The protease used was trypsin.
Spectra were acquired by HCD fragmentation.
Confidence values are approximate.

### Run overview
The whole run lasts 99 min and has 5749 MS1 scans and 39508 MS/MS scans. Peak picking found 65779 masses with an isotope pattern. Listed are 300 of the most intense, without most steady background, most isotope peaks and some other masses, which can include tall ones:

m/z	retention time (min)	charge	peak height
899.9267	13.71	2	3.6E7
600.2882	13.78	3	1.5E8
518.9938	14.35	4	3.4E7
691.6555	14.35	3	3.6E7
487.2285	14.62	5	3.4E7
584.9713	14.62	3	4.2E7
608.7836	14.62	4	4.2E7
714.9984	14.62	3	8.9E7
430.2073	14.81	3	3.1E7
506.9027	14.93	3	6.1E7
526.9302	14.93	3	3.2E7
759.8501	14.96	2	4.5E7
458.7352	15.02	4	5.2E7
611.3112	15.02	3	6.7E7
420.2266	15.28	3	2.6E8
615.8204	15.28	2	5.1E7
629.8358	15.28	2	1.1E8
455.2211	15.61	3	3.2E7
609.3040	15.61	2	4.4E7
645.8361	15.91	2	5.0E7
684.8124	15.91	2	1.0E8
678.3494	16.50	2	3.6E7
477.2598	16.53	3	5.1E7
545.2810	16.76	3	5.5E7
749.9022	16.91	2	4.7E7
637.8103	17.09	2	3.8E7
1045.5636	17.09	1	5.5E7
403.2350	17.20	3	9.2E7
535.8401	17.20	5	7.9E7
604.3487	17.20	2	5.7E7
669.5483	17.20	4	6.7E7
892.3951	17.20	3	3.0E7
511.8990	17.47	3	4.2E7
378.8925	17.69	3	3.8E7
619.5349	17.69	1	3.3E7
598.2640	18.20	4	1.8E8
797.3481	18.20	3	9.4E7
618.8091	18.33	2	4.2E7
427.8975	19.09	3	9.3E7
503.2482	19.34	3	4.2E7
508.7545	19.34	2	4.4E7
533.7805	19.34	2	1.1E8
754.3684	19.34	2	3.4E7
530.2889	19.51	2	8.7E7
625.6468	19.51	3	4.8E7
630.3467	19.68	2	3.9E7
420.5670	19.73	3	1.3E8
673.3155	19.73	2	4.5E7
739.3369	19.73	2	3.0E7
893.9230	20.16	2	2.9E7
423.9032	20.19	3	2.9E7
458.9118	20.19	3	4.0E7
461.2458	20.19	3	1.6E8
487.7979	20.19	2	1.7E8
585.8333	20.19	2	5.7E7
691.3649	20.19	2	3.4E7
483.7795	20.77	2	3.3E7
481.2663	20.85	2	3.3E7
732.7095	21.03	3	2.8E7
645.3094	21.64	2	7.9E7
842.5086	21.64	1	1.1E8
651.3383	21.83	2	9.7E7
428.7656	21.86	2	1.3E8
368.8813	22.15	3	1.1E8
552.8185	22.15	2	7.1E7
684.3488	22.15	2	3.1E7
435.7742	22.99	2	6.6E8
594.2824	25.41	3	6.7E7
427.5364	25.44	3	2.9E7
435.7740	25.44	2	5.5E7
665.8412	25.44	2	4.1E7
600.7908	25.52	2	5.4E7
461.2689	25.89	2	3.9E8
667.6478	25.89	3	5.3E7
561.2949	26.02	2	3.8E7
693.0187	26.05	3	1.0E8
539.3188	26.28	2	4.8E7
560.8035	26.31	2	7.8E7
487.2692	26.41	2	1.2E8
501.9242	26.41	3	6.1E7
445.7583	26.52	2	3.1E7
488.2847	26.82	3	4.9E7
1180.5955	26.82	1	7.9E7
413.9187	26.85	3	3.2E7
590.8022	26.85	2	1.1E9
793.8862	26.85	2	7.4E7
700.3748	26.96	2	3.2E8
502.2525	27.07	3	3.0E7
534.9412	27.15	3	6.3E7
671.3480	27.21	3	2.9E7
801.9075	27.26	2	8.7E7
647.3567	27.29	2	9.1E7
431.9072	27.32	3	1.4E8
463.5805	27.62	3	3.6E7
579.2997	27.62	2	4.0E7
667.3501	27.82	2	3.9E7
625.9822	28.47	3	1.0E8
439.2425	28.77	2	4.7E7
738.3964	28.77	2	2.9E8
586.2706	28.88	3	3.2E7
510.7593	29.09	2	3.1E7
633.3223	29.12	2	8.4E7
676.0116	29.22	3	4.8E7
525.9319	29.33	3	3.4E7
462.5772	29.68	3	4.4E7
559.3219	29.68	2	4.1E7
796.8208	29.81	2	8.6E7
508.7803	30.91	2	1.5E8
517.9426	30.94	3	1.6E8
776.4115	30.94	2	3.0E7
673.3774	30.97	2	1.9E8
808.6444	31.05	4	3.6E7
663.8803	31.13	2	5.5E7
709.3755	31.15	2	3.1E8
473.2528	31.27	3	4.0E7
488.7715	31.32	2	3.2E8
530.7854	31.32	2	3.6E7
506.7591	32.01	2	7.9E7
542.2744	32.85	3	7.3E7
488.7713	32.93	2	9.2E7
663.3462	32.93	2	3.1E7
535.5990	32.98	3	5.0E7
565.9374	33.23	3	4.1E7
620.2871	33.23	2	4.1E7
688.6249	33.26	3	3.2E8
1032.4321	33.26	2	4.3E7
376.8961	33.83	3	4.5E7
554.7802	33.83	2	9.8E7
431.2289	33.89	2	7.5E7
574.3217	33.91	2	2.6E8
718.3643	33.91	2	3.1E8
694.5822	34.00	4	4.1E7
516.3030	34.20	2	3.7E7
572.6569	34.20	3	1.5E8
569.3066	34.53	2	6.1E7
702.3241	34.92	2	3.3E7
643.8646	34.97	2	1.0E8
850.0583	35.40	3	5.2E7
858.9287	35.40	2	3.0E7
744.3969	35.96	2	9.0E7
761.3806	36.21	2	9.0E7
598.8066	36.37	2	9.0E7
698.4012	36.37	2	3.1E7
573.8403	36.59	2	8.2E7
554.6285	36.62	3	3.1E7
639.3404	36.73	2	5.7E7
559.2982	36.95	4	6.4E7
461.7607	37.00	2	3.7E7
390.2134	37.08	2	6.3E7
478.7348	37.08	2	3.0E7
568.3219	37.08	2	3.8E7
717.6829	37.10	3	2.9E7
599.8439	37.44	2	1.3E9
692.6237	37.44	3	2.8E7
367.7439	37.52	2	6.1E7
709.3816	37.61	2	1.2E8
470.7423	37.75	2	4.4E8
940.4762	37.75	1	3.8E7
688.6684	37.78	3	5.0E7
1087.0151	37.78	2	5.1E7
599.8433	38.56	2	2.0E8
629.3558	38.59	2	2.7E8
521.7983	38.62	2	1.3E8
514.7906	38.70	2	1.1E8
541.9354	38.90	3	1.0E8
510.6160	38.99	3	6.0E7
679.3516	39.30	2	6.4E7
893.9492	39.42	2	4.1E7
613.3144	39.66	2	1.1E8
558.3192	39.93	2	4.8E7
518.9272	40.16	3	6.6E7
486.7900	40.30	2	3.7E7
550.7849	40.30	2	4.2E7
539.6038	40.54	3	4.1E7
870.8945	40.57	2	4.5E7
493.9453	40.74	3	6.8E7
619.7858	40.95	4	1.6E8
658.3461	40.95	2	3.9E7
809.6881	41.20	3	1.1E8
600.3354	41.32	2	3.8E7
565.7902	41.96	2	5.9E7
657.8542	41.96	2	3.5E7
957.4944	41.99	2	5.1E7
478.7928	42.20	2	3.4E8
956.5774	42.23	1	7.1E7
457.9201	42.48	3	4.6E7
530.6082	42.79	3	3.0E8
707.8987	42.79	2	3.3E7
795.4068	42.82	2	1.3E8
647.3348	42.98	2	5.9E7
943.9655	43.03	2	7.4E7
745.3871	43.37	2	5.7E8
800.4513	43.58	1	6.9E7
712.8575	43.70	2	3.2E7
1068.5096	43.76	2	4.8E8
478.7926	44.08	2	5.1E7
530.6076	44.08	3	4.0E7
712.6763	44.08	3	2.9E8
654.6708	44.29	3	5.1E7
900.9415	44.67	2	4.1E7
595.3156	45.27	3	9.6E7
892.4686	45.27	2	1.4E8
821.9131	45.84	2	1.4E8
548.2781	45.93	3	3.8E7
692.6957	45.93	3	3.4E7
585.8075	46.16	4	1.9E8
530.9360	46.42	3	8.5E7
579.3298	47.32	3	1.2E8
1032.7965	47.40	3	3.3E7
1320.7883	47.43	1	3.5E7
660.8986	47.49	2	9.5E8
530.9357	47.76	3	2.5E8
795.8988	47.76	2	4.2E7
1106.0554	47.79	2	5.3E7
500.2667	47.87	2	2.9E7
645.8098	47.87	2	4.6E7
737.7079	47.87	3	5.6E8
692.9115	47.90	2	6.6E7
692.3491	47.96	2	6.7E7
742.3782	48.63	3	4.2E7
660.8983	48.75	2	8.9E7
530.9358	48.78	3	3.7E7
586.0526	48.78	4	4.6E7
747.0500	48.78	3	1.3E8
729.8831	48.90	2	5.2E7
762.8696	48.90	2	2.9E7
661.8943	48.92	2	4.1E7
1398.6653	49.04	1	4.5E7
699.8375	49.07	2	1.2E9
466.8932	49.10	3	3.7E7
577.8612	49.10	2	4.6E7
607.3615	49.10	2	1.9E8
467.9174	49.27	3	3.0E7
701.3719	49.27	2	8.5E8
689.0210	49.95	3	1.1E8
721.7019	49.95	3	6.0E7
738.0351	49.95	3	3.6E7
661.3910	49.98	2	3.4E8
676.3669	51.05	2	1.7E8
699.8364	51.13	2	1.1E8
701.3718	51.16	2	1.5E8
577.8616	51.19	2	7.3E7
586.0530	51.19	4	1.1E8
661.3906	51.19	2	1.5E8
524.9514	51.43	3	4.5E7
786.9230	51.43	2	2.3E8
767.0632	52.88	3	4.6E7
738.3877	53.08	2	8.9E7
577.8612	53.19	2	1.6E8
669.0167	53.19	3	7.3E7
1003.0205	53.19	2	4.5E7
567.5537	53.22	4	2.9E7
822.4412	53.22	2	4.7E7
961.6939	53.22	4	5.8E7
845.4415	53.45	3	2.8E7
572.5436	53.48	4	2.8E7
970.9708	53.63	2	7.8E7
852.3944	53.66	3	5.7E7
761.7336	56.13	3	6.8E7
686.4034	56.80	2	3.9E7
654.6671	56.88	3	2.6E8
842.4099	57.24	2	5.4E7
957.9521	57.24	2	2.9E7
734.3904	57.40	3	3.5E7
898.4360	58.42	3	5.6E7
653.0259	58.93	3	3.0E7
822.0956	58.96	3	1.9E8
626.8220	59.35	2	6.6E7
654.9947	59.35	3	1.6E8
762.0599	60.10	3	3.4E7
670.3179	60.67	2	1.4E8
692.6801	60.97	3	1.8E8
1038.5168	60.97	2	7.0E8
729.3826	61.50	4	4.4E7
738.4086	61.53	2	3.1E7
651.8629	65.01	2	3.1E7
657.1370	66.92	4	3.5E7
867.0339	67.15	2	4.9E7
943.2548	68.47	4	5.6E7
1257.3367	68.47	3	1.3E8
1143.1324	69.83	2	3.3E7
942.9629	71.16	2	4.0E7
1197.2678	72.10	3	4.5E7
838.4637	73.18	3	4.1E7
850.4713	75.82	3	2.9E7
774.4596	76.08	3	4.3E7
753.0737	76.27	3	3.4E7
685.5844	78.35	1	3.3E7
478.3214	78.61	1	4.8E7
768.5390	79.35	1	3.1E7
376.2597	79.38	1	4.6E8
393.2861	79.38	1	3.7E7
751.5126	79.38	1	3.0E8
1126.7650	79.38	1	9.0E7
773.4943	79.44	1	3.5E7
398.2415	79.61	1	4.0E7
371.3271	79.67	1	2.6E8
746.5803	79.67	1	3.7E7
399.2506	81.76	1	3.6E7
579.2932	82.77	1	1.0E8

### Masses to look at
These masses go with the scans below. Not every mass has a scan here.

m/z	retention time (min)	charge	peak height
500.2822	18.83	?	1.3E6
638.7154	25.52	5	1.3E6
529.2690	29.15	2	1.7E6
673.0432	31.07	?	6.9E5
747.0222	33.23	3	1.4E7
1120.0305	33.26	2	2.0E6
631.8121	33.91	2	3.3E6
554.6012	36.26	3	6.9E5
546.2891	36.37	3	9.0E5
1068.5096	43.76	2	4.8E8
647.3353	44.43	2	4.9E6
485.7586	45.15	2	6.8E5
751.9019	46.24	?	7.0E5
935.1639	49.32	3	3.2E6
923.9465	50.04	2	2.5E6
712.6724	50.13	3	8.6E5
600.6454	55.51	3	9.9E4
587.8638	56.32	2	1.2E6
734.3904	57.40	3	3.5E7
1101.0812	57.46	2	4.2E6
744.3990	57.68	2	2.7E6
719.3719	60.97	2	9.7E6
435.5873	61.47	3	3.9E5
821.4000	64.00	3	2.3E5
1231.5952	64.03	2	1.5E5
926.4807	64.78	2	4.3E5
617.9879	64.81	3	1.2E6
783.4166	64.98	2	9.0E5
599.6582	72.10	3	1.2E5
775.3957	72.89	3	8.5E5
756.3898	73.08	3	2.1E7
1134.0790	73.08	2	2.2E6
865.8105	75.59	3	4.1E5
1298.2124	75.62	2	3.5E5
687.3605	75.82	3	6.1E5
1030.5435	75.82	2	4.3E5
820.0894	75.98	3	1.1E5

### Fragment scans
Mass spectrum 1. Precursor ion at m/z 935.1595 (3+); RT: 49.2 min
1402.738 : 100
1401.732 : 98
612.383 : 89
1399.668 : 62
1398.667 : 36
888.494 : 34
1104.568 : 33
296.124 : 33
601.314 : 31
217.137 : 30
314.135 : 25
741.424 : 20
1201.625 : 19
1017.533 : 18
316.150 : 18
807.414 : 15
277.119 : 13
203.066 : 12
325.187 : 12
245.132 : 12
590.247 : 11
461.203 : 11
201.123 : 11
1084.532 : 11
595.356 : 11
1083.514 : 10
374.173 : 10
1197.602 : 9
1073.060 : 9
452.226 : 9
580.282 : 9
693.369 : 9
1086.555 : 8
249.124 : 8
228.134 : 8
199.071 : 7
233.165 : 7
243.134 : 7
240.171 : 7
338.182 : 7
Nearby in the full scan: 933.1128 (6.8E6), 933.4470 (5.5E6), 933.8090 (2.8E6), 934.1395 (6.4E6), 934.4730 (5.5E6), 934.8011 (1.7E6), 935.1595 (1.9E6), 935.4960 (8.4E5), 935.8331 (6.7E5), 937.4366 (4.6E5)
Leading candidate: MIELGITGPEGHALSRPPVLEGEATAR picked at isotope +2, probability 45%
Assignments:
1402.738  b14-H2O isotope
1401.732  b14-H2O
217.137  a2
245.132  b2
374.173  b3
1073.060  y21++

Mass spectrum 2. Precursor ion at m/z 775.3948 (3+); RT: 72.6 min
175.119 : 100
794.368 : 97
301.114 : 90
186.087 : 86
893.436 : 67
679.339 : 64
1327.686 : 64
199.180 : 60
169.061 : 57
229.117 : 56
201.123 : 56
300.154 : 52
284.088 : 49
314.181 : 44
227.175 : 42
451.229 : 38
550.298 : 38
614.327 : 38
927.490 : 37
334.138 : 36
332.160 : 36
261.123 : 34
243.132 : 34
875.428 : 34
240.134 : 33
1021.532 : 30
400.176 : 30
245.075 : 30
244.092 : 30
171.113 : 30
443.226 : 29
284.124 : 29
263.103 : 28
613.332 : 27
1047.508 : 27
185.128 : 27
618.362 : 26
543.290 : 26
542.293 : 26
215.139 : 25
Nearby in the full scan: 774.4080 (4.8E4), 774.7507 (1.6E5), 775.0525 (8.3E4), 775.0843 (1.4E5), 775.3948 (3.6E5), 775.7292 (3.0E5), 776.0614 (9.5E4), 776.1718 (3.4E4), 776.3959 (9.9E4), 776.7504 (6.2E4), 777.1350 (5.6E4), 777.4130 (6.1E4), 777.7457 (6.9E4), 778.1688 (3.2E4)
Leading candidate: GQDAGGVLDAIGETIAEIAH(cam)TTK, probability 35%; or GQDAGGVLDAIGETIAEIAHTTK(cam), probability 5%
Assignments for the leading candidate:
301.114  b3
186.087  b2
1327.686  y12
169.061  b2-NH3
300.154  internal-LDA
284.088  b3-NH3
614.327  y5
927.490  y8
244.092  internal-DAG
543.290  y4

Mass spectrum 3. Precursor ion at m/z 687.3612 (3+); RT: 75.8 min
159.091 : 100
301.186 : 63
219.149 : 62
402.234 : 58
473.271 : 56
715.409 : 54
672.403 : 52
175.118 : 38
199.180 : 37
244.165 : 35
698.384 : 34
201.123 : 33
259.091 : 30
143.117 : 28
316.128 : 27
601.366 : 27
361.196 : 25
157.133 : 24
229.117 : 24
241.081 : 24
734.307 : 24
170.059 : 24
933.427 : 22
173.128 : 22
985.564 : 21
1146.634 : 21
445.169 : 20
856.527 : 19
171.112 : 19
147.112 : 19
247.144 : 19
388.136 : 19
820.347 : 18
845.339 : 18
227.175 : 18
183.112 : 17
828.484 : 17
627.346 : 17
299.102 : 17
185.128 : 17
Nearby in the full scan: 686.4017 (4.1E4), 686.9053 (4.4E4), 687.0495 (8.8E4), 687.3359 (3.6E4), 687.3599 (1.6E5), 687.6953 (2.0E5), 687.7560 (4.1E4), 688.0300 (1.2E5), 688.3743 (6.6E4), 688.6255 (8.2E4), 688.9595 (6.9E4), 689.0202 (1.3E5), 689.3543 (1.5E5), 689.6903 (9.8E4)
Leading candidate: unknown

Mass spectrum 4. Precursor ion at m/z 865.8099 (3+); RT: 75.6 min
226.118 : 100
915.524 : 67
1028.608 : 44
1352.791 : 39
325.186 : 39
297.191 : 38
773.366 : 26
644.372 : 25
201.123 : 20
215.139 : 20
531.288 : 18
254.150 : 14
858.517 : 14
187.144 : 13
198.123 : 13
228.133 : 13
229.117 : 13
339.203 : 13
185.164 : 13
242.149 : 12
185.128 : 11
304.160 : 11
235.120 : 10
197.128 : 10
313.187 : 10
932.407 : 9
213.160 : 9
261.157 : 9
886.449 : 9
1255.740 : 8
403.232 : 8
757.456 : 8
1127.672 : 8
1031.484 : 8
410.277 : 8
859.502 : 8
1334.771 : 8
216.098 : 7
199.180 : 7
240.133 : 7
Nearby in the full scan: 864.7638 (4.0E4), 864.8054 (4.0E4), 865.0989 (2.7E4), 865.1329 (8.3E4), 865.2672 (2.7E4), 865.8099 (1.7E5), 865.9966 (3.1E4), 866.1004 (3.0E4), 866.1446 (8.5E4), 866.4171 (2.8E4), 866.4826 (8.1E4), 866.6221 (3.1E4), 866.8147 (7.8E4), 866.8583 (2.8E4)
Leading candidate: STLGSQGWDVIVPGAVLGTLLQVER, probability 98%
Assignments:
226.118  internal-PGA
915.524  y8
1028.608  y9
1352.791  y13
325.186  internal-VPGA
644.372  y5
531.288  y4
254.150  internal-VPG
858.517  y7
228.133  internal-GAV
304.160  y2
932.407  b9
1255.740  y12
403.232  y3
757.456  y6
1127.672  y10
1031.484  b10
1334.771  y13-H2O

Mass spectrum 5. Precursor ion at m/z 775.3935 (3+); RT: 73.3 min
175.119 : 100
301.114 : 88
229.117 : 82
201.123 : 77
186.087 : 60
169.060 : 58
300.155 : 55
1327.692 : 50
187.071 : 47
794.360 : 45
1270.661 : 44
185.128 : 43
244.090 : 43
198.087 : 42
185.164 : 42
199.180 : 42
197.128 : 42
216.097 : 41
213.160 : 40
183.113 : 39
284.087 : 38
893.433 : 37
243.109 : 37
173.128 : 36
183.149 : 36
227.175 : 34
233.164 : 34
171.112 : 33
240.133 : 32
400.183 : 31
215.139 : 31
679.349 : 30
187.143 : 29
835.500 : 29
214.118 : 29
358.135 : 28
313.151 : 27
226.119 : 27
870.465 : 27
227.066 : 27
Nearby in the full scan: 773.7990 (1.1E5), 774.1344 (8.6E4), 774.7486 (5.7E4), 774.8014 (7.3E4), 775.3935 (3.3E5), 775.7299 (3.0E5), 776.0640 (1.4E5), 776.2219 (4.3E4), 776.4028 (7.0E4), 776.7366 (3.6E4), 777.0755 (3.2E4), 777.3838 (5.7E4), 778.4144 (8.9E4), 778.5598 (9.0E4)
Leading candidate: GQDAGGVLDAIGETIAEIAH(cam)TTK, probability 10%; or GQDAGGVLD(cam)AIGETIAEIAHTTK, probability 10%; or GQDAGGVLDAIGE(cam)TIAEIAHTTK, probability 10%
Assignments for the leading candidate:
301.114  b3
186.087  b2
169.060  b2-NH3
300.155  internal-LDA
1327.692  y12
1270.661  y11
244.090  internal-DAG
284.087  b3-NH3
214.118  internal-GGV
870.465  y16++

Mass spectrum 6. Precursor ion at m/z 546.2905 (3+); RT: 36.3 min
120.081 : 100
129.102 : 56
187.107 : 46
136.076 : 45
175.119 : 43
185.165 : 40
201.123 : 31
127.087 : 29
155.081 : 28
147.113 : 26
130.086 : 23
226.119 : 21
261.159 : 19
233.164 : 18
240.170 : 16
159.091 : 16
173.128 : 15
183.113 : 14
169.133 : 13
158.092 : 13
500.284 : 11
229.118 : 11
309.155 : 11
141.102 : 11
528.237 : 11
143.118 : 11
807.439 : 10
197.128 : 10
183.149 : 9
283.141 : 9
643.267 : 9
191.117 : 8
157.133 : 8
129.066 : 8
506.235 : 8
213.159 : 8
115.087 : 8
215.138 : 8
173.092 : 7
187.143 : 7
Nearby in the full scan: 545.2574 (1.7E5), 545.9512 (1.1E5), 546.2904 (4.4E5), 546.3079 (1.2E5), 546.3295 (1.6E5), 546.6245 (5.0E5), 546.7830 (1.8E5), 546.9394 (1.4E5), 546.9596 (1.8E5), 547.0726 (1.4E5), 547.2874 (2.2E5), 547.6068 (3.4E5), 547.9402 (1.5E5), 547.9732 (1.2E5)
Leading candidate: LVPGATAASLLDHEDK, probability 90%
Assignments:
129.102  y1-H2O
185.165  a2
147.113  y1
130.086  y1-NH3
528.237  y4
643.267  y5
213.159  b2

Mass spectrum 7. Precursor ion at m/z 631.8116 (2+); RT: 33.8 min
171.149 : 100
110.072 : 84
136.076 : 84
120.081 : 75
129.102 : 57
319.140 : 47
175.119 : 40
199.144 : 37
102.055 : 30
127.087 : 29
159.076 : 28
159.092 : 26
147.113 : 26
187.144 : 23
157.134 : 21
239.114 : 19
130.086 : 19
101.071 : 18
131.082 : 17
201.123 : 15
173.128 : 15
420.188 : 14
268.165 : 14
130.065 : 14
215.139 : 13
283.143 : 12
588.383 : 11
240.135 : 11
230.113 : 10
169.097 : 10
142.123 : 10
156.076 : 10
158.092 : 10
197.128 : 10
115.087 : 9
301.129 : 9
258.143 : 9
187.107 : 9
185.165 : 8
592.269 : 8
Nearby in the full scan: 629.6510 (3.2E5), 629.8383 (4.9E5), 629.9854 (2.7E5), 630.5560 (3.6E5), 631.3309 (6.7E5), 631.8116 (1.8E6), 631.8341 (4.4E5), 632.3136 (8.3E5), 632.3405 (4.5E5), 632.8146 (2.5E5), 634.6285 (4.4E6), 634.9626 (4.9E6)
Leading candidate: VVSAAGWTATHY, probability 60%
Assignments:
171.149  a2
110.072  imm H
136.076  imm Y
319.140  y2
199.144  b2
159.076  internal-SA
159.092  imm W
239.114  internal-TH
131.082  internal-SA-CO
420.188  y3
268.165  b3-H2O
240.135  internal-VSA-H2O
230.113  internal-SAA
169.097  internal-VS-H2O
301.129  y2-H2O
258.143  internal-VSA
187.107  internal-VS
592.269  y5

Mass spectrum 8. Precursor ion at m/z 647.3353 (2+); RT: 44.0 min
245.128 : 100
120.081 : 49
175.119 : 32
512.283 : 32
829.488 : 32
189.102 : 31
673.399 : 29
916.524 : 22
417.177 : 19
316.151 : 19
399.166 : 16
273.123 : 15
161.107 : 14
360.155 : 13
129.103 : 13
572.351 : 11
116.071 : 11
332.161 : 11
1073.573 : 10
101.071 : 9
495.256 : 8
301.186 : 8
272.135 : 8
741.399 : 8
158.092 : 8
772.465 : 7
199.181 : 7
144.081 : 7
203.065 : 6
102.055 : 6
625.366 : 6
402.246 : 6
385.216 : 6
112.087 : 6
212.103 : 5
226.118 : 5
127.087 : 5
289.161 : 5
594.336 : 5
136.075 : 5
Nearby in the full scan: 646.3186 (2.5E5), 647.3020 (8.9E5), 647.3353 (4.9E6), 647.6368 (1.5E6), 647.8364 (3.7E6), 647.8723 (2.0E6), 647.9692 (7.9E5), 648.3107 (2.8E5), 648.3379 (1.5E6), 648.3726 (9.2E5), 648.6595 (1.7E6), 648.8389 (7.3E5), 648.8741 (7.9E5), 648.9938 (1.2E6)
Leading candidate: QGSSRSATTSRR, probability 35%; or KATHVTHTENR, probability 10%
Assignments for the leading candidate:
245.128  a3
175.119  y1
916.524  y8-H2O
273.123  b3
360.155  b4
101.071  a1
158.092  a2
112.087  imm R-NH3
Likely co-fragmented peptide: SDILIQIPNGPK [z=2] - b2 203.065, y3 301.186, b3 316.151, y5 512.283, y6 625.366

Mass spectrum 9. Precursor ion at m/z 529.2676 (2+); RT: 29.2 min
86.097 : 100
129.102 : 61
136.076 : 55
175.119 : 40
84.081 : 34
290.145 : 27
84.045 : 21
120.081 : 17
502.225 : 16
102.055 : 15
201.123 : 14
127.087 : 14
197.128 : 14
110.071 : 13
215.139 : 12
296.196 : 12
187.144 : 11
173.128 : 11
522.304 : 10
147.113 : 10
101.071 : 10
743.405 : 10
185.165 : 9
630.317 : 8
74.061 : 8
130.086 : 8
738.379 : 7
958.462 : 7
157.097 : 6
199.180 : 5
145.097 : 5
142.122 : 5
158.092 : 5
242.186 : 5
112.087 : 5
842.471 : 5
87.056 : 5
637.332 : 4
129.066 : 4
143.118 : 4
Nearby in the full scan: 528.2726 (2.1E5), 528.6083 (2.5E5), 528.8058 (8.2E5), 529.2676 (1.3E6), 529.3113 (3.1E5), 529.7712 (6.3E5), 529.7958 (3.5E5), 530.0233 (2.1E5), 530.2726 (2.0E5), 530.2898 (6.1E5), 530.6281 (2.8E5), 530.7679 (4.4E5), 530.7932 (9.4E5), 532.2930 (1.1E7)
Leading candidate: VGYTDTFVR, probability 99%
Assignments:
129.102  a2
136.076  imm Y
175.119  y1
120.081  imm F
522.304  y4
74.061  imm T
738.379  y6
958.462  y8
157.097  b2
158.092  y1-NH3
112.087  imm R-NH3
637.332  y5

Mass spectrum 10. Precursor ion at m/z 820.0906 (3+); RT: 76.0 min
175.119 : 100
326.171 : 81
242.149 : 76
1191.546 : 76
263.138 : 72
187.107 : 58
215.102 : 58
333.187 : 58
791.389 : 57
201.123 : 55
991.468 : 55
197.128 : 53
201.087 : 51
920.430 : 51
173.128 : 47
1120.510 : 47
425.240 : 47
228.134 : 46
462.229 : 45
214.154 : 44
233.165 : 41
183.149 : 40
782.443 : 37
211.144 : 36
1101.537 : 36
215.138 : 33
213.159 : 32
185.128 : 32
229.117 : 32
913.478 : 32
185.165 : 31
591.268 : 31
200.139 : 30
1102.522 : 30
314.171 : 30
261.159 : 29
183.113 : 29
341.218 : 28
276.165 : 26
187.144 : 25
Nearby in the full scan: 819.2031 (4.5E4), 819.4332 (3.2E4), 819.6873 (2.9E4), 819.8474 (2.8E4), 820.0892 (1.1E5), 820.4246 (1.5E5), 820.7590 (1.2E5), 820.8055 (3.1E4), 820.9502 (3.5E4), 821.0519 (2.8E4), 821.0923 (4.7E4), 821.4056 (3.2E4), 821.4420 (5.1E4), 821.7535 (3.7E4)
Leading candidate: QIVDVVGAMLQIAEAESLEEGTR, probability 75%; or QLVDVVGAMLQIAEAESLEEGTR, probability 20%
Assignments for the leading candidate:
175.119  y1
242.149  b2
1191.546  y11
187.107  internal-VD-CO
215.102  internal-VD
333.187  y3
791.389  y7
201.123  internal-SL
991.468  y9
201.087  internal-AE
920.430  y8
173.128  internal-SL-CO
1120.510  y10
228.134  internal-VGA
462.229  y4
214.154  a2
782.443  b8
213.159  internal-IV
185.128  internal-IA
913.478  b9
185.165  internal-IV-CO
591.268  y5
314.171  internal-VDV
183.113  internal-SL-H2O
341.218  b3
276.165  y2

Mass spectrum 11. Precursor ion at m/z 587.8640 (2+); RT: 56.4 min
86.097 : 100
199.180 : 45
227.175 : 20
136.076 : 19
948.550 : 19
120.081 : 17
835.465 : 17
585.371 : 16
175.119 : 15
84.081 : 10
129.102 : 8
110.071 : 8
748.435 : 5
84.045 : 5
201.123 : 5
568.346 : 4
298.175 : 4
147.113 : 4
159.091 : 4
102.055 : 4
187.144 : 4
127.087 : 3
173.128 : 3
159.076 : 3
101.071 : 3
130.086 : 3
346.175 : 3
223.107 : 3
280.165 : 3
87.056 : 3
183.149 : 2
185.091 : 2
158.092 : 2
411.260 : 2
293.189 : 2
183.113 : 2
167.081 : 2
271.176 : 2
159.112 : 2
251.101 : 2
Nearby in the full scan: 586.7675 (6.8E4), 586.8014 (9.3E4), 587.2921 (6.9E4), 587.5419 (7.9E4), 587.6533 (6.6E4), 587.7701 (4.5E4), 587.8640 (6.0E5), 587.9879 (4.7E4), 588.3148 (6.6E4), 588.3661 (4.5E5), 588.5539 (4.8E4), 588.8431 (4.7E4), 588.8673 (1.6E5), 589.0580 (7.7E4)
Leading candidate: LIISYPSLLR, probability 99%
Assignments:
86.097  imm L/I
199.180  a2
227.175  b2
136.076  imm Y
948.550  y8
835.465  y7
585.371  y5
175.119  y1
748.435  y6
201.123  internal-IS
568.346  y5-NH3
298.175  internal-PSL
173.128  internal-IS-CO
223.107  internal-SY-CO
280.165  internal-PSL-H2O
185.091  internal-PS
158.092  y1-NH3
411.260  internal-PSLL
293.189  y5++
183.113  internal-IS-H2O
167.081  internal-PS-H2O
271.176  y2-NH3
251.101  internal-SY

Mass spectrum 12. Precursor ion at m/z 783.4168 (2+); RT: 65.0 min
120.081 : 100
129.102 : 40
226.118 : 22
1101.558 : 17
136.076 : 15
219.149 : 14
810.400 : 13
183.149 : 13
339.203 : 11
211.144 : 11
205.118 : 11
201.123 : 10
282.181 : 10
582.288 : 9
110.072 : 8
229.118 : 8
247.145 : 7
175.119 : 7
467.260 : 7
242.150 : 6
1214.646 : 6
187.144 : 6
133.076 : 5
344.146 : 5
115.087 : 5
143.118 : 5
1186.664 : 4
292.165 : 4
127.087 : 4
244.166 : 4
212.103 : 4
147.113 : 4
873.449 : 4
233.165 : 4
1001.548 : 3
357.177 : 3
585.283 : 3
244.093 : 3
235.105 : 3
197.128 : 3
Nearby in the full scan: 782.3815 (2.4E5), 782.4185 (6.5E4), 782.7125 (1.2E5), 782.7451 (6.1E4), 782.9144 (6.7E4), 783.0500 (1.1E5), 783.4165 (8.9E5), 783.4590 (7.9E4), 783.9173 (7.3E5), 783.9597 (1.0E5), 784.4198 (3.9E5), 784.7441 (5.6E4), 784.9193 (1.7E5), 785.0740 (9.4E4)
Leading candidate: KYPQLQDLDIFVS, probability 40%; or KYPQLQDLDLFVS, probability 40%
Assignments for the leading candidate:
120.081  imm F
1101.558  b9
136.076  imm Y
339.203  internal-PQL
205.118  y2
582.288  internal-PQLQD
467.260  internal-PQLQ
1214.646  b10
344.146  internal-DLD
292.165  b2
873.449  b7
357.177  internal-LQD

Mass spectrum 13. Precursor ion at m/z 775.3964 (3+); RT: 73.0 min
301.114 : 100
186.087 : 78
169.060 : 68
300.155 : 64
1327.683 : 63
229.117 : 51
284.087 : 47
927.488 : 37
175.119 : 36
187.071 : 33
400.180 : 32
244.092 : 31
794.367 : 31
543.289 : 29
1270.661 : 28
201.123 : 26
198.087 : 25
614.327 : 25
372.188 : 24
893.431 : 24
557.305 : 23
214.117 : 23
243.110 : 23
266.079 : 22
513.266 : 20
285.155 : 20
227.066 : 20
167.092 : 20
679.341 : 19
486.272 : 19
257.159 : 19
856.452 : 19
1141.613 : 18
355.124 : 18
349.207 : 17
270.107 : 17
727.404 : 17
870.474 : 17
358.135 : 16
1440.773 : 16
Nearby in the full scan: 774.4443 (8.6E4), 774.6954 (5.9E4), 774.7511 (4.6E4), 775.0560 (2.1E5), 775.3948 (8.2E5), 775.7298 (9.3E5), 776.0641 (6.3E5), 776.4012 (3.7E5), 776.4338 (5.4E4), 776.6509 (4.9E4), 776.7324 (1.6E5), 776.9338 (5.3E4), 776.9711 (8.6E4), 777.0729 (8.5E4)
Leading candidate: GQDAGGVLDAIGETIAEIAH(cam)TTK, probability 70%
Assignments:
301.114  b3
186.087  b2
169.060  b2-NH3
300.155  internal-LDA
1327.683  y12
229.117  internal-LD
284.087  b3-NH3
927.488  y8
187.071  internal-DA
244.092  internal-QD
543.289  y4
1270.661  y11
201.123  internal-LD-CO
614.327  y5
214.117  internal-GGV
285.155  internal-AGGV
856.452  y7
1141.613  y10
355.124  b4-NH3
349.207  y3
727.404  y6
1440.773  y13

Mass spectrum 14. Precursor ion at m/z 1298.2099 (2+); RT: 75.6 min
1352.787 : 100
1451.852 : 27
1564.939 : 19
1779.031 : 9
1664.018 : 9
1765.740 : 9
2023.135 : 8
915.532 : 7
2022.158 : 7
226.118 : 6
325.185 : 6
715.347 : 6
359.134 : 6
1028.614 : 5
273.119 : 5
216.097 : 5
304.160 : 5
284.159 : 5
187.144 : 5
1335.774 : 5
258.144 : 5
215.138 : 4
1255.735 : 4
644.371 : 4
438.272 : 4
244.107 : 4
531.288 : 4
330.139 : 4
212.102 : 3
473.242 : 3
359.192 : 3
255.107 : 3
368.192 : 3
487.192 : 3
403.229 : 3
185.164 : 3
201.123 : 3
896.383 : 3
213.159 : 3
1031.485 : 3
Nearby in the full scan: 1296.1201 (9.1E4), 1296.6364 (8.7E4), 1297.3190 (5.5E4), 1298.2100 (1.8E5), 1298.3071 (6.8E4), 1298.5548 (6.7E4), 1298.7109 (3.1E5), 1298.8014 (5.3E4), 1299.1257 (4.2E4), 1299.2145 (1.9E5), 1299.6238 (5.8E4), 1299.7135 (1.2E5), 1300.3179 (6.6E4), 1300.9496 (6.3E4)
Same neutral mass as scan 4, at another charge and at about the same time. Recurring here: that scan's y2, y3, y4, y5, y8, y9, y12 and y13.
Leading candidate: STLGSQGWDVIVPGAVLGTLLQVER, probability 99%
Assignments:
1352.787  y13
1451.852  y14
1564.939  y15
1779.031  y17
1664.018  y16
915.532  y8
226.118  internal-PGA
325.185  internal-VPGA
359.134  internal-GWD
1028.614  y9
273.119  internal-GSQ
216.097  internal-SQ
304.160  y2
284.159  b3-H2O
187.144  internal-TL-CO
1335.774  y13-NH3
258.144  internal-LGS
215.138  internal-TL
1255.735  y12
644.371  y5
438.272  internal-PGAVL
244.107  internal-GW
531.288  y4
330.139  internal-GSQG
359.192  b4
255.107  internal-GSQ-H2O
487.192  internal-QGWD
403.229  y3
185.164  internal-VI-CO
213.159  internal-VI
1031.485  b10

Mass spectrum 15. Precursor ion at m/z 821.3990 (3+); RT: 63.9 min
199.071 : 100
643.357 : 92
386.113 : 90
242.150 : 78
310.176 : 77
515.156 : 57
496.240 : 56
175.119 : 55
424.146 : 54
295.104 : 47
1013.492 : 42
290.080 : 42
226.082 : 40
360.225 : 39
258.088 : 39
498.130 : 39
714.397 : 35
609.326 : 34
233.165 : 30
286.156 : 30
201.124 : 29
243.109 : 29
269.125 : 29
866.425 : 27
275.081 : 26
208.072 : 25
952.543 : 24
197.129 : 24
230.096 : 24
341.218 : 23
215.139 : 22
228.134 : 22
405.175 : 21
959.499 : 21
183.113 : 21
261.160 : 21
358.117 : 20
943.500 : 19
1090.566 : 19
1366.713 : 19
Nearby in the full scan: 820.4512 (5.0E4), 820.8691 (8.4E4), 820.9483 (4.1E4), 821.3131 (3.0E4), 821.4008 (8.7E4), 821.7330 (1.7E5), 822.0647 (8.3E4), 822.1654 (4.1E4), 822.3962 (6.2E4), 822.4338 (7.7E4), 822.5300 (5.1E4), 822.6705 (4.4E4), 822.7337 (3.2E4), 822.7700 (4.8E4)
Leading candidate: AGIVWVNC(cam)SQPC(cam)FTQAPWGGVK, probability 90%
Assignments:
643.357  y6
242.150  b3
360.225  y4
714.397  y7
341.218  b4
943.500  y9
1090.566  y10

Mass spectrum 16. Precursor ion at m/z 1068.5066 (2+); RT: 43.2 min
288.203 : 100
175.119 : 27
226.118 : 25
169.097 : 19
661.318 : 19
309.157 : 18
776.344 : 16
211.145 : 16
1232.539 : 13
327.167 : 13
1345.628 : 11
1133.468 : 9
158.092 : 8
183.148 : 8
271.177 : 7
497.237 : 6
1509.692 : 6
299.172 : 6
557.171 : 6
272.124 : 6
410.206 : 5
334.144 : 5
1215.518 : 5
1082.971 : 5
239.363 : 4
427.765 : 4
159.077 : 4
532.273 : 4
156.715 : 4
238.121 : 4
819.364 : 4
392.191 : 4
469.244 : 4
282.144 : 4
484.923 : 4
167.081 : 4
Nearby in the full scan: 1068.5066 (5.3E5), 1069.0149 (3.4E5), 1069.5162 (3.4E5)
Leading candidate: LPAGTTSYLVNQDDEEDLR, probability 85%
Assignments:
288.203  y2
175.119  y1
226.118  internal-PAG
169.097  internal-PA
661.318  y5
776.344  y6
211.145  b2
1232.539  y10
327.167  internal-PAGT
1345.628  y11
1133.468  y9
158.092  y1-NH3
183.148  a2
271.177  y2-NH3
1215.518  y10-NH3
159.077  internal-GT
532.273  y4

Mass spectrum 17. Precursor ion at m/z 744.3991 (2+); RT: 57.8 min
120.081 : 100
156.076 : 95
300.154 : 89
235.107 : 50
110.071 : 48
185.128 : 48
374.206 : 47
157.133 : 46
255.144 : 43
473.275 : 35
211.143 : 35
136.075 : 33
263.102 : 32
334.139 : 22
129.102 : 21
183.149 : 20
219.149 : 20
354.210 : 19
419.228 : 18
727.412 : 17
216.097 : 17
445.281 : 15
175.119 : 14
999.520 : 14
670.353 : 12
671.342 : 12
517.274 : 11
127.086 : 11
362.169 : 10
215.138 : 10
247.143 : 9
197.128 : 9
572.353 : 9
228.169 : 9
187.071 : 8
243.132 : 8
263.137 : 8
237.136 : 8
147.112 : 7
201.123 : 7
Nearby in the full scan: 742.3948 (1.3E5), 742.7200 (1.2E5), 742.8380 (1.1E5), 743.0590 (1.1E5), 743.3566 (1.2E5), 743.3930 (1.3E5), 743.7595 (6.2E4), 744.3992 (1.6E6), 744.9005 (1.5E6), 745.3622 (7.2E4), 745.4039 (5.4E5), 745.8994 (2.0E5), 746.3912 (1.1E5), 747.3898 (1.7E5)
Leading candidate: LADFVNTPLYVVH, probability 99%
Assignments:
120.081  imm F
156.076  y1
300.154  b3
235.107  internal-DF-CO
110.071  imm H
185.128  b2
374.206  internal-PLY
157.133  a2
255.144  y2
473.275  internal-PLYV
211.143  internal-PL
136.075  imm Y
263.102  internal-DF
334.139  internal-ADF
183.149  internal-PL-CO
219.149  internal-FV-CO
354.210  y3
727.412  y6
216.097  internal-NT
517.274  y4
362.169  internal-DFV
247.143  internal-FV
187.071  internal-AD
263.137  internal-YV
237.136  y2-H2O

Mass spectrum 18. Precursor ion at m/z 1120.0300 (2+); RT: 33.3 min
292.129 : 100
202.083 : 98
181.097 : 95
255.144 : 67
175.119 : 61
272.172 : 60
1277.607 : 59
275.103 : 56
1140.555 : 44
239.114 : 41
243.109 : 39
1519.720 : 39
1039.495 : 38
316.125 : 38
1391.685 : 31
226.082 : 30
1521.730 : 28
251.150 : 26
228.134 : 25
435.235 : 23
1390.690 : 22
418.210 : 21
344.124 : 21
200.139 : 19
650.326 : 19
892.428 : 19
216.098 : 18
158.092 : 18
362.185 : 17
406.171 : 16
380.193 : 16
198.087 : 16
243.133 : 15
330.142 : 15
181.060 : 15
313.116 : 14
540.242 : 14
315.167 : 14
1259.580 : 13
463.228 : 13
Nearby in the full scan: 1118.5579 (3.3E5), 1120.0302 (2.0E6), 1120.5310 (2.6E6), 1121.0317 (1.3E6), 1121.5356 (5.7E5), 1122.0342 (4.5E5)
Leading candidate: YQNSNIEIHTFNQSQYPR, probability 99%
Assignments:
292.129  b2
202.083  internal-NS
255.144  y2-NH3
175.119  y1
272.172  y2
1277.607  y10
275.103  b2-NH3
1140.555  y9
239.114  internal-HT
243.109  internal-QN
1519.720  y12
1039.495  y8
316.125  internal-NSN
1391.685  y11 isotope
251.150  internal-IH
228.134  internal-NI
435.235  y3
1390.690  y11
418.210  y3-NH3
200.139  internal-NI-CO
650.326  y5
892.428  y7
216.098  internal-QS
158.092  y1-NH3
362.185  internal-EIH-H2O
406.171  b3
380.193  internal-EIH
198.087  internal-QS-H2O
243.133  internal-IE
330.142  internal-QNS
315.167  internal-SNI

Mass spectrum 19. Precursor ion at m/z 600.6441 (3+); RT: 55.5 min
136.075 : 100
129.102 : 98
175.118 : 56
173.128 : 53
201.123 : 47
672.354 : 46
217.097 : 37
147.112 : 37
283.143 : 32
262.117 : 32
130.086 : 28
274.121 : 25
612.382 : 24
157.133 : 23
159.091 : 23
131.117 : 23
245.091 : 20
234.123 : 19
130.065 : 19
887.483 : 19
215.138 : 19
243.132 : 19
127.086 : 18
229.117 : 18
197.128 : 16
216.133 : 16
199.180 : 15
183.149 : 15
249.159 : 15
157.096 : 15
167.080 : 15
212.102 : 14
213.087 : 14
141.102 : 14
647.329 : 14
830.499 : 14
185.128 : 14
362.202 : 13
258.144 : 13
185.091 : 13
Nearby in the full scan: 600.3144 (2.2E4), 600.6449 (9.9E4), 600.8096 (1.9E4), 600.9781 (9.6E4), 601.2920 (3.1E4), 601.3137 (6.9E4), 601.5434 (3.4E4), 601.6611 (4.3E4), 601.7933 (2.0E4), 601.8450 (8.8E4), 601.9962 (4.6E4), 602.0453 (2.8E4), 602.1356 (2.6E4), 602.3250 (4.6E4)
Leading candidate: FNFYLDISKPEEGLK, probability 90%
Assignments:
136.075  imm Y
129.102  y1-H2O
672.354  y6
147.112  y1
262.117  b2
130.086  y1-NH3
245.091  b2-NH3
234.123  a2
887.483  y8

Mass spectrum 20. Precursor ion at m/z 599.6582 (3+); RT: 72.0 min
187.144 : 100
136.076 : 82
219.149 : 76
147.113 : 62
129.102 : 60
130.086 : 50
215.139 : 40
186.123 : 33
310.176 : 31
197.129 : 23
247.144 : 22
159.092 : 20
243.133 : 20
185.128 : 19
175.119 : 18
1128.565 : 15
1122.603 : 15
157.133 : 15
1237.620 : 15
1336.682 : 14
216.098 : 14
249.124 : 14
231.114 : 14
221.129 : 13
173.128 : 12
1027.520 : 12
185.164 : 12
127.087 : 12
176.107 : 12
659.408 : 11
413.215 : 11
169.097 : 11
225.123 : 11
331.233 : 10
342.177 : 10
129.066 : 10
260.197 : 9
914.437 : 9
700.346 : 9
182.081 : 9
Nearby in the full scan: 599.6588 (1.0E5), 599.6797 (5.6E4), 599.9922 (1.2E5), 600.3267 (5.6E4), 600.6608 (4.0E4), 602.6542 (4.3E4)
Leading candidate: VFTIVDWLRDEIYK, probability 90%
Assignments:
187.144  internal-TI-CO
136.076  imm Y
219.149  a2
147.113  y1
129.102  y1-H2O
130.086  y1-NH3
215.139  internal-TI
310.176  y2
197.129  internal-TI-H2O
247.144  b2
159.092  imm W
243.133  internal-EI
1122.603  y8
1237.620  y9
1336.682  y10
249.124  internal-FT
231.114  internal-FT-H2O
221.129  internal-FT-CO
225.123  internal-EI-H2O

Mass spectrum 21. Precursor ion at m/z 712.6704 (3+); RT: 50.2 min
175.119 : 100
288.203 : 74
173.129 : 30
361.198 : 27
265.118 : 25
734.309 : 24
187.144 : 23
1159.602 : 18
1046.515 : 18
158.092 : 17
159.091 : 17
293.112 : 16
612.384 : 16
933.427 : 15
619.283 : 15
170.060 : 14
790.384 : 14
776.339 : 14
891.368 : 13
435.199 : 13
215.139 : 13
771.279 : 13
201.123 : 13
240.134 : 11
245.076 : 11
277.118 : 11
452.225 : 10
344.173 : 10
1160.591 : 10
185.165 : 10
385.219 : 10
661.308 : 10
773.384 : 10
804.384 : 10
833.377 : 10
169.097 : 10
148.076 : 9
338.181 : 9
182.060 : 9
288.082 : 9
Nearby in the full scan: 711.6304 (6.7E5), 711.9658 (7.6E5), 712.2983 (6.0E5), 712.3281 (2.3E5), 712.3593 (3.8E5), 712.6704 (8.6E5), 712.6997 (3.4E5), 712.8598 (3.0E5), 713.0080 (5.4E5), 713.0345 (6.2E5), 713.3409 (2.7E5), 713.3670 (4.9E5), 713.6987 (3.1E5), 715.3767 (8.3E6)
The same neutral mass as scan 16, at another charge, but 7 min later. The peaks in common include that scan's y1, y2, y5 and y6.
Leading candidate: LPAGTTSYLVNQDDEEDLR, probability 85%
Assignments:
175.119  y1
288.203  y2
158.092  y1-NH3
776.339  y6
891.368  y7
385.219  y3-H2O
661.308  y5
773.384  b8-H2O

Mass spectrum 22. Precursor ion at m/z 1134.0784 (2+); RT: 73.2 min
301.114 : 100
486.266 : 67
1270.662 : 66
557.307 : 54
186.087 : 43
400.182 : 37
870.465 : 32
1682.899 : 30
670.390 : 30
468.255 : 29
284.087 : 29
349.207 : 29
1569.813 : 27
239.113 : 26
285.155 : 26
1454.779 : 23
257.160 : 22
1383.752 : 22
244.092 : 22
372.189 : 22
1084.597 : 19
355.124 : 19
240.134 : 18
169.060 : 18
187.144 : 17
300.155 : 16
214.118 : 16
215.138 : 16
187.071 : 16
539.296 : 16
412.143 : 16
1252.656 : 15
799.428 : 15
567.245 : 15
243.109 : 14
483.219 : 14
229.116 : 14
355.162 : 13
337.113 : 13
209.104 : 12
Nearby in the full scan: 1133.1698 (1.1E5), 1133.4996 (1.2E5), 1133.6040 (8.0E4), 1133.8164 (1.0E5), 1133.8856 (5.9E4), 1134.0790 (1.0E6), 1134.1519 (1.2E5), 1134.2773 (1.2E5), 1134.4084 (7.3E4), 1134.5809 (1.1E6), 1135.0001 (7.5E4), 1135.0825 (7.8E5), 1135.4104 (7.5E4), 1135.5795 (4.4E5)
Leading candidate: GQDAGGVLDAIGETIAEIAHTTK, probability 99%
Assignments:
301.114  b3
486.266  y4
1270.662  y12
557.307  y5
186.087  b2
870.465  y8
1682.899  y16
670.390  y6
468.255  y4-H2O
284.087  b3-NH3
349.207  y3
1569.813  y15
239.113  internal-HT
285.155  internal-AGGV
1454.779  y14
1383.752  y13
244.092  internal-QD
1084.597  y10
355.124  b4-NH3
169.060  b2-NH3
187.144  internal-TI-CO
300.155  internal-LDA
214.118  internal-GGV
215.138  internal-TI
187.071  internal-DA
539.296  y5-H2O
412.143  b5-NH3
1252.656  y12-H2O
799.428  y7
567.245  b7-H2O
229.116  internal-LD
209.104  internal-AH

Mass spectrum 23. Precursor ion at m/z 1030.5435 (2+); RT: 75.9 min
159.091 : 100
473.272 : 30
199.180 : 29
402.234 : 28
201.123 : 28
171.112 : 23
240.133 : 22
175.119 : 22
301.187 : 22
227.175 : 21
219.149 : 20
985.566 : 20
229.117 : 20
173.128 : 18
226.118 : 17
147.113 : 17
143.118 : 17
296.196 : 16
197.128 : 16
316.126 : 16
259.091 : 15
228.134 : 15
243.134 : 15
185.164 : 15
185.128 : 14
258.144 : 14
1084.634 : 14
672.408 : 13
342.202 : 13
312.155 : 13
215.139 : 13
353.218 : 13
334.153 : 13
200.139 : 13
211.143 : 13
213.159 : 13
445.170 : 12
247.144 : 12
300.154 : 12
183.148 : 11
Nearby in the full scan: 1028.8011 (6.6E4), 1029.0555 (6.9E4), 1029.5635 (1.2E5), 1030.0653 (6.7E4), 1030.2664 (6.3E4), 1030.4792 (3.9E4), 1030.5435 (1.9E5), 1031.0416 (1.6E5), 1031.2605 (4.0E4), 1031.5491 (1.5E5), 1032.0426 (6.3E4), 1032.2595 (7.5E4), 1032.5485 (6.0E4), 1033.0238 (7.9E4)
Leading candidate: not identified

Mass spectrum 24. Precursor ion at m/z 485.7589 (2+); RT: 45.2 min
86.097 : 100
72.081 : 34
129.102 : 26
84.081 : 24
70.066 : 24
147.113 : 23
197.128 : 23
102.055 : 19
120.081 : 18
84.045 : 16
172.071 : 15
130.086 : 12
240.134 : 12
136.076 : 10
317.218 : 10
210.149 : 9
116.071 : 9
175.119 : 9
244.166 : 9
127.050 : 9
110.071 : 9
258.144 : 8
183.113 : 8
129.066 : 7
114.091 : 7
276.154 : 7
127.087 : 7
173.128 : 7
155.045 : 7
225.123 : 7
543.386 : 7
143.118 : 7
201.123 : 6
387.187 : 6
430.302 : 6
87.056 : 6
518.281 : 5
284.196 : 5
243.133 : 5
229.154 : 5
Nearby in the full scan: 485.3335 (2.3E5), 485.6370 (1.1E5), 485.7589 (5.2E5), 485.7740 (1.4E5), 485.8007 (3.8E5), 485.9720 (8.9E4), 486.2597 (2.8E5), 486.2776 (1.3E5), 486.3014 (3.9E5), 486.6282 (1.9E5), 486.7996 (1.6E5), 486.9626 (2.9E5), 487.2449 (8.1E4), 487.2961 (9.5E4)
Leading candidate: (pyro)-QIEVLEEK, probability 99%
Assignments:
86.097  imm L/I
72.081  imm V
129.102  y1-H2O
84.081  imm K-NH3
147.113  y1
197.128  a2
102.055  imm E
84.045  a1
130.086  y1-NH3
258.144  y2-H2O
276.154  y2
225.123  b2
387.187  y3-H2O
518.281  y4
243.133  internal-IE

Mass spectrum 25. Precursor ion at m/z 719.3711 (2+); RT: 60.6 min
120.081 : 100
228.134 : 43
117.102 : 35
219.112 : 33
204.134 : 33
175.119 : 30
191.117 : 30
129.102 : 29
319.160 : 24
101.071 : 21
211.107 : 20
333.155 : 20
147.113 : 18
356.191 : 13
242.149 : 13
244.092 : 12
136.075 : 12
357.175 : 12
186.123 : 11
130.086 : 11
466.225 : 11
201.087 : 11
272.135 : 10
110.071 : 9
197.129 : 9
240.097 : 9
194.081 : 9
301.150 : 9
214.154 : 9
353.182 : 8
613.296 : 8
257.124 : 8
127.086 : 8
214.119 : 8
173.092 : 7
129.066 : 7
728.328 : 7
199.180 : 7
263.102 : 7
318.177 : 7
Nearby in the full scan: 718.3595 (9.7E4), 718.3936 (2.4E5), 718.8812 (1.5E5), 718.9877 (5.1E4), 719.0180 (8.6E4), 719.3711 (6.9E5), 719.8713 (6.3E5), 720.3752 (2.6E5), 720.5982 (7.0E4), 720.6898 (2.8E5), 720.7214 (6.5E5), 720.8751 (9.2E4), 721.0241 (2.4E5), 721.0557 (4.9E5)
Leading candidate: VQELLQDFFNGK, probability 90%
Assignments:
120.081  imm F
228.134  b2
204.134  y2
129.102  y1-H2O
101.071  imm Q
211.107  b2-NH3
147.113  y1
357.175  b3
186.123  y2-H2O
130.086  y1-NH3
301.150  y3-NH3
318.177  y3

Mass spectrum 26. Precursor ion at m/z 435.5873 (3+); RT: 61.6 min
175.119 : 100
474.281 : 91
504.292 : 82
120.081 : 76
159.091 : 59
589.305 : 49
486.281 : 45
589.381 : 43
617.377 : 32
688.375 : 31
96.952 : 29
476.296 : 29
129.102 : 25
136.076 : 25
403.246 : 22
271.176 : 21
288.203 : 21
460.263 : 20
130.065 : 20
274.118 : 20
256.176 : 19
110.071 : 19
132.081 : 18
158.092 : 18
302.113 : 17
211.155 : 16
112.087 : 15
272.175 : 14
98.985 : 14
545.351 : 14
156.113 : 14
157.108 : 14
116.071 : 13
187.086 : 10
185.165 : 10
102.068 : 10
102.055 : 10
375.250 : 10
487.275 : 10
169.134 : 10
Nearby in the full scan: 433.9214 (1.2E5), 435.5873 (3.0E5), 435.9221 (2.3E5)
Leading candidate: RVFTIVDWLR, probability 99%
Assignments:
175.119  y1
474.281  y3
504.292  b4
120.081  b2-NH3++
159.091  imm W
589.305  y4
486.281  b4-H2O
589.381  a5
617.377  b5
688.375  y5
476.296  a4
403.246  b3
271.176  y2-NH3
288.203  y2
274.118  internal-DW-CO
256.176  b2
158.092  y1-NH3
302.113  internal-DW
112.087  imm R-NH3
157.108  y1-H2O
375.250  a3

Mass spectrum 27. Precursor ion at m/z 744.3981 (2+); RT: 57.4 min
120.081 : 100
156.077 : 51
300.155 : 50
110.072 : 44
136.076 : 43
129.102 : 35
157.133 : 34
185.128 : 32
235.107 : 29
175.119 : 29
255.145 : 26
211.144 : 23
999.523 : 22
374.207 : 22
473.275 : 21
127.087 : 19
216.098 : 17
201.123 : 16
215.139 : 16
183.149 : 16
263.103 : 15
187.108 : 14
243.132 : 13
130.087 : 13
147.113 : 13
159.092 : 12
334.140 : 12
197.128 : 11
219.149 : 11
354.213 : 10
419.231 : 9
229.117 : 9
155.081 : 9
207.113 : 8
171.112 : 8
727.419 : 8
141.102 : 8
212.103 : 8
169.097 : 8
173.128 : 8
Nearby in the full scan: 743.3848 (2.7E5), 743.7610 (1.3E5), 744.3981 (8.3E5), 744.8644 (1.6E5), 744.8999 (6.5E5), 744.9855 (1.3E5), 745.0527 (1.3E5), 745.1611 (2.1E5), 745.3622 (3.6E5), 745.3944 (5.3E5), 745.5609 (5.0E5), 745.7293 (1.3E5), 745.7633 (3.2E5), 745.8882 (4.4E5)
The same precursor as scan 17 and at about the same time. Shared peaks include scan 17's b2, b3, y1, y2, y3 and y6.
Leading candidate: LADFVNTPLYVVH, probability 99%
Assignments:
120.081  imm F
156.077  y1
300.155  b3
110.072  imm H
136.076  imm Y
157.133  a2
185.128  b2
235.107  internal-DF-CO
255.145  y2
211.144  internal-PL
374.207  internal-PLY
473.275  internal-PLYV
216.098  internal-NT
183.149  internal-PL-CO
263.103  internal-DF
334.140  internal-ADF
354.213  y3
727.419  y6

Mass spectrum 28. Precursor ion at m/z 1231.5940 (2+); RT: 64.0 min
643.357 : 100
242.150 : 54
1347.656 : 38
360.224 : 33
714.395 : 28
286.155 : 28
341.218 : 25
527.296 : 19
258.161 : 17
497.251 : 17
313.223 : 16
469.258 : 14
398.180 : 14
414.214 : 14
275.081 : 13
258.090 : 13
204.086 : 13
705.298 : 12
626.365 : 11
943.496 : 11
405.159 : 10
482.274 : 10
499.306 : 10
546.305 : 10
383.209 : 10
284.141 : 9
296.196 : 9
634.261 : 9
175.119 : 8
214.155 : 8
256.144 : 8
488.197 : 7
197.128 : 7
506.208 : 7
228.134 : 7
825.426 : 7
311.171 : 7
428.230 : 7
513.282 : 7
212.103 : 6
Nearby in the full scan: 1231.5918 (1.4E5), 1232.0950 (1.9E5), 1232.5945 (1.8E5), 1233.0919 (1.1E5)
The same neutral mass as scan 15, at another charge and at about the same time. Shared peaks include that scan's b3, b4, y4, y6, y7 and y9.
Leading candidate: AGIVWVNC(cam)SQPC(cam)FTQAPWGGVK, probability 90%
Assignments:
643.357  y6
242.150  b3
1347.656  y12
360.224  y4
714.395  y7
286.155  internal-VW
341.218  b4
527.296  b5
258.161  internal-VW-CO
497.251  internal-PWGGV
313.223  a4
398.180  internal-PWGG
275.081  internal-NC(cam)
258.090  internal-PC(cam)
705.298  internal-PC(cam)FTQA
626.365  b6
943.496  y9
405.159  internal-PC(cam)F
499.306  a5
546.305  y5
284.141  internal-PW
634.261  internal-PC(cam)FTQ
214.155  a3
256.144  internal-PW-CO
506.208  internal-PC(cam)FT
825.426  y8-NH3

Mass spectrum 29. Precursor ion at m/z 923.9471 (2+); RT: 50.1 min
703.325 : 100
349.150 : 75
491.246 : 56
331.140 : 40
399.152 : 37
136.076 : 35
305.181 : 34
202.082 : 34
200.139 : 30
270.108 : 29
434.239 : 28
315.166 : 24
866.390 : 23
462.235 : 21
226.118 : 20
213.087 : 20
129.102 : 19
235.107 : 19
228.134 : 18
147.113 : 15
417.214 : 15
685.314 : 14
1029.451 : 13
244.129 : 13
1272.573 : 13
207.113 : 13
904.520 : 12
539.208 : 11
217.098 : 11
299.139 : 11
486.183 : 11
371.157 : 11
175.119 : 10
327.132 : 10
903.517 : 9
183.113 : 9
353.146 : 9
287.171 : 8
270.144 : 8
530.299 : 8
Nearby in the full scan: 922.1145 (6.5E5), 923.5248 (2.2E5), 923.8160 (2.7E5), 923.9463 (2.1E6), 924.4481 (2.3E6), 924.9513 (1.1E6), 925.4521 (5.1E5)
Leading candidate: FSNLIGSVYYPDGESAK, probability 99%
Assignments:
703.325  y7
349.150  b3
491.246  y5
331.140  b3-H2O
399.152  internal-PDGE
136.076  imm Y
305.181  y3
202.082  internal-SN
200.139  y2-H2O
270.108  internal-PDG
434.239  a4
315.166  internal-SNL
866.390  y8
462.235  b4
226.118  internal-GSV-H2O
213.087  internal-PD
129.102  y1-H2O
235.107  b2
228.134  internal-NL
147.113  y1
685.314  y7-H2O
1029.451  y9
244.129  internal-GSV
1272.573  y12
207.113  a2
217.098  b2-H2O
299.139  internal-YY-CO
486.183  internal-PDGES
327.132  internal-YY
287.171  y3-H2O

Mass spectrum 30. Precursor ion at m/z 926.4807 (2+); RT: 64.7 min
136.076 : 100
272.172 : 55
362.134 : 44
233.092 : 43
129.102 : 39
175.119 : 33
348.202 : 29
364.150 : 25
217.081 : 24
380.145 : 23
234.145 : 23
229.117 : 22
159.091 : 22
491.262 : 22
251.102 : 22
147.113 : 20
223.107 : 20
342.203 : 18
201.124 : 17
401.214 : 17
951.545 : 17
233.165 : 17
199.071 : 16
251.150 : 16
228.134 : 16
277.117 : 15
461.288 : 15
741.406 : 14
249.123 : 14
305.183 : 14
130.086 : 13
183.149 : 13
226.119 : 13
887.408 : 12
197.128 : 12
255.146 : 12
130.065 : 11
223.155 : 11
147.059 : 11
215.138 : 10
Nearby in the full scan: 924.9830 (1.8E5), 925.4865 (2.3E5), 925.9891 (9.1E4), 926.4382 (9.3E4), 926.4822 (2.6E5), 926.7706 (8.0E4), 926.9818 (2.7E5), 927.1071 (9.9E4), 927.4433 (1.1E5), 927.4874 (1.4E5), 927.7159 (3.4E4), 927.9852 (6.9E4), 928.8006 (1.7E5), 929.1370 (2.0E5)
Leading candidate: YSEFINFPIHIWASK, probability 90%
Assignments:
136.076  imm Y
362.134  b3-H2O
233.092  b2-H2O
129.102  y1-H2O
348.202  internal-PIH
364.150  internal-SEF
217.081  internal-SE
380.145  b3
234.145  y2
159.091  imm W
491.262  y4
251.102  b2
147.113  y1
223.107  a2
951.545  y8
199.071  internal-SE-H2O
251.150  internal-IH
228.134  internal-IN
277.117  internal-EF
461.288  internal-PIHI
741.406  y6
249.123  internal-EF-CO
305.183  y3
130.086  y1-NH3
223.155  internal-IH-CO

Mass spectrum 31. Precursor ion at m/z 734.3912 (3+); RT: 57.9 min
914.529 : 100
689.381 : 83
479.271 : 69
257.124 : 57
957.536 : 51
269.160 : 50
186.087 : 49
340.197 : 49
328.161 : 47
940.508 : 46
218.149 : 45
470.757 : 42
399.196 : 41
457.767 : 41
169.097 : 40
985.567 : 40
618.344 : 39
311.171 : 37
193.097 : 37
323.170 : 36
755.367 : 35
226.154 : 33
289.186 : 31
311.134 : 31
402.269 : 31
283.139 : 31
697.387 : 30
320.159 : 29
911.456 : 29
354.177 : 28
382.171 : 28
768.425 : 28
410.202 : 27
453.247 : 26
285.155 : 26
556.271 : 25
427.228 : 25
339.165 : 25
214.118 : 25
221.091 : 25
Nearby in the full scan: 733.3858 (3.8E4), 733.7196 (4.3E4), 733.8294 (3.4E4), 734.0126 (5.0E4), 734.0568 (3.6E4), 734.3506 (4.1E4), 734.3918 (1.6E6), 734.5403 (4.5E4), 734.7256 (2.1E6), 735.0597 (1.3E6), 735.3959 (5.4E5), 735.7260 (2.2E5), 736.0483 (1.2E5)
Leading candidate: AAANAVEGAVGYVAPK(carb)ASELAAK, probability 90%
Assignments:
689.381  y7
479.271  y9++
257.124  internal-AAN
957.536  y9
269.160  internal-PK(carb)
186.087  internal-AN
340.197  internal-APK(carb)
328.161  b4
940.508  y9-NH3
218.149  y2
470.757  y9-NH3++
399.196  b5
169.097  internal-AP
618.344  y6
193.097  internal-GY-CO
755.367  b9
289.186  y3
311.134  b4-NH3
402.269  y4
320.159  internal-VGY
911.456  b11
382.171  b5-NH3
285.155  internal-NAV
556.271  internal-PK(carb)ASE
427.228  internal-PK(carb)AS
214.118  b3
221.091  internal-GY

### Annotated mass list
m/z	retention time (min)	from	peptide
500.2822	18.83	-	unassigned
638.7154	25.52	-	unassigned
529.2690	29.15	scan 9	VGYTDTFVR
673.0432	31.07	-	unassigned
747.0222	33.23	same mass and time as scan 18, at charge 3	YQNSNIEIHTFNQSQYPR
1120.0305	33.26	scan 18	YQNSNIEIHTFNQSQYPR
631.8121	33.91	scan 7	VVSAAGWTATHY (uncertain)
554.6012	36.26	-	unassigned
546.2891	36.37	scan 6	LVPGATAASLLDHEDK
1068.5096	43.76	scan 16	LPAGTTSYLVNQDDEEDLR
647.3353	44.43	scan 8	QGSSRSATTSRR (only a guess)
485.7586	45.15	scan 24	(pyro)-QIEVLEEK
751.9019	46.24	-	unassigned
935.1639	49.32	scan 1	MIELGITGPEGHALSRPPVLEGEATAR picked at isotope +2 (only a guess)
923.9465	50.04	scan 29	FSNLIGSVYYPDGESAK
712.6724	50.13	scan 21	LPAGTTSYLVNQDDEEDLR
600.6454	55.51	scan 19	FNFYLDISKPEEGLK
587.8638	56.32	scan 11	LIISYPSLLR
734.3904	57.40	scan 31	AAANAVEGAVGYVAPK(carb)ASELAAK
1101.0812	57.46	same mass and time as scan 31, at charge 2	AAANAVEGAVGYVAPK(carb)ASELAAK
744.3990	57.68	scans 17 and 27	LADFVNTPLYVVH
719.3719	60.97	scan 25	VQELLQDFFNGK
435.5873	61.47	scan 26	RVFTIVDWLR
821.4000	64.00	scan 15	AGIVWVNC(cam)SQPC(cam)FTQAPWGGVK
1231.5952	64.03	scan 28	AGIVWVNC(cam)SQPC(cam)FTQAPWGGVK
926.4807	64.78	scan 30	YSEFINFPIHIWASK
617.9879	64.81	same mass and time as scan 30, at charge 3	YSEFINFPIHIWASK
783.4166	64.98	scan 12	KYPQLQDLDIFVS (only a guess)
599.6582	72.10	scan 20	VFTIVDWLRDEIYK
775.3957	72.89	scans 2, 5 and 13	GQDAGGVLDAIGETIAEIAH(cam)TTK (uncertain)
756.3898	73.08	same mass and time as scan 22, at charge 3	GQDAGGVLDAIGETIAEIAHTTK
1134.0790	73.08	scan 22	GQDAGGVLDAIGETIAEIAHTTK
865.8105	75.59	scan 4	STLGSQGWDVIVPGAVLGTLLQVER
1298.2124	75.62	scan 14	STLGSQGWDVIVPGAVLGTLLQVER
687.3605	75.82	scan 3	unassigned
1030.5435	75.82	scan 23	unassigned
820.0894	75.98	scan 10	QIVDVVGAMLQIAEAESLEEGTR (I or L uncertain)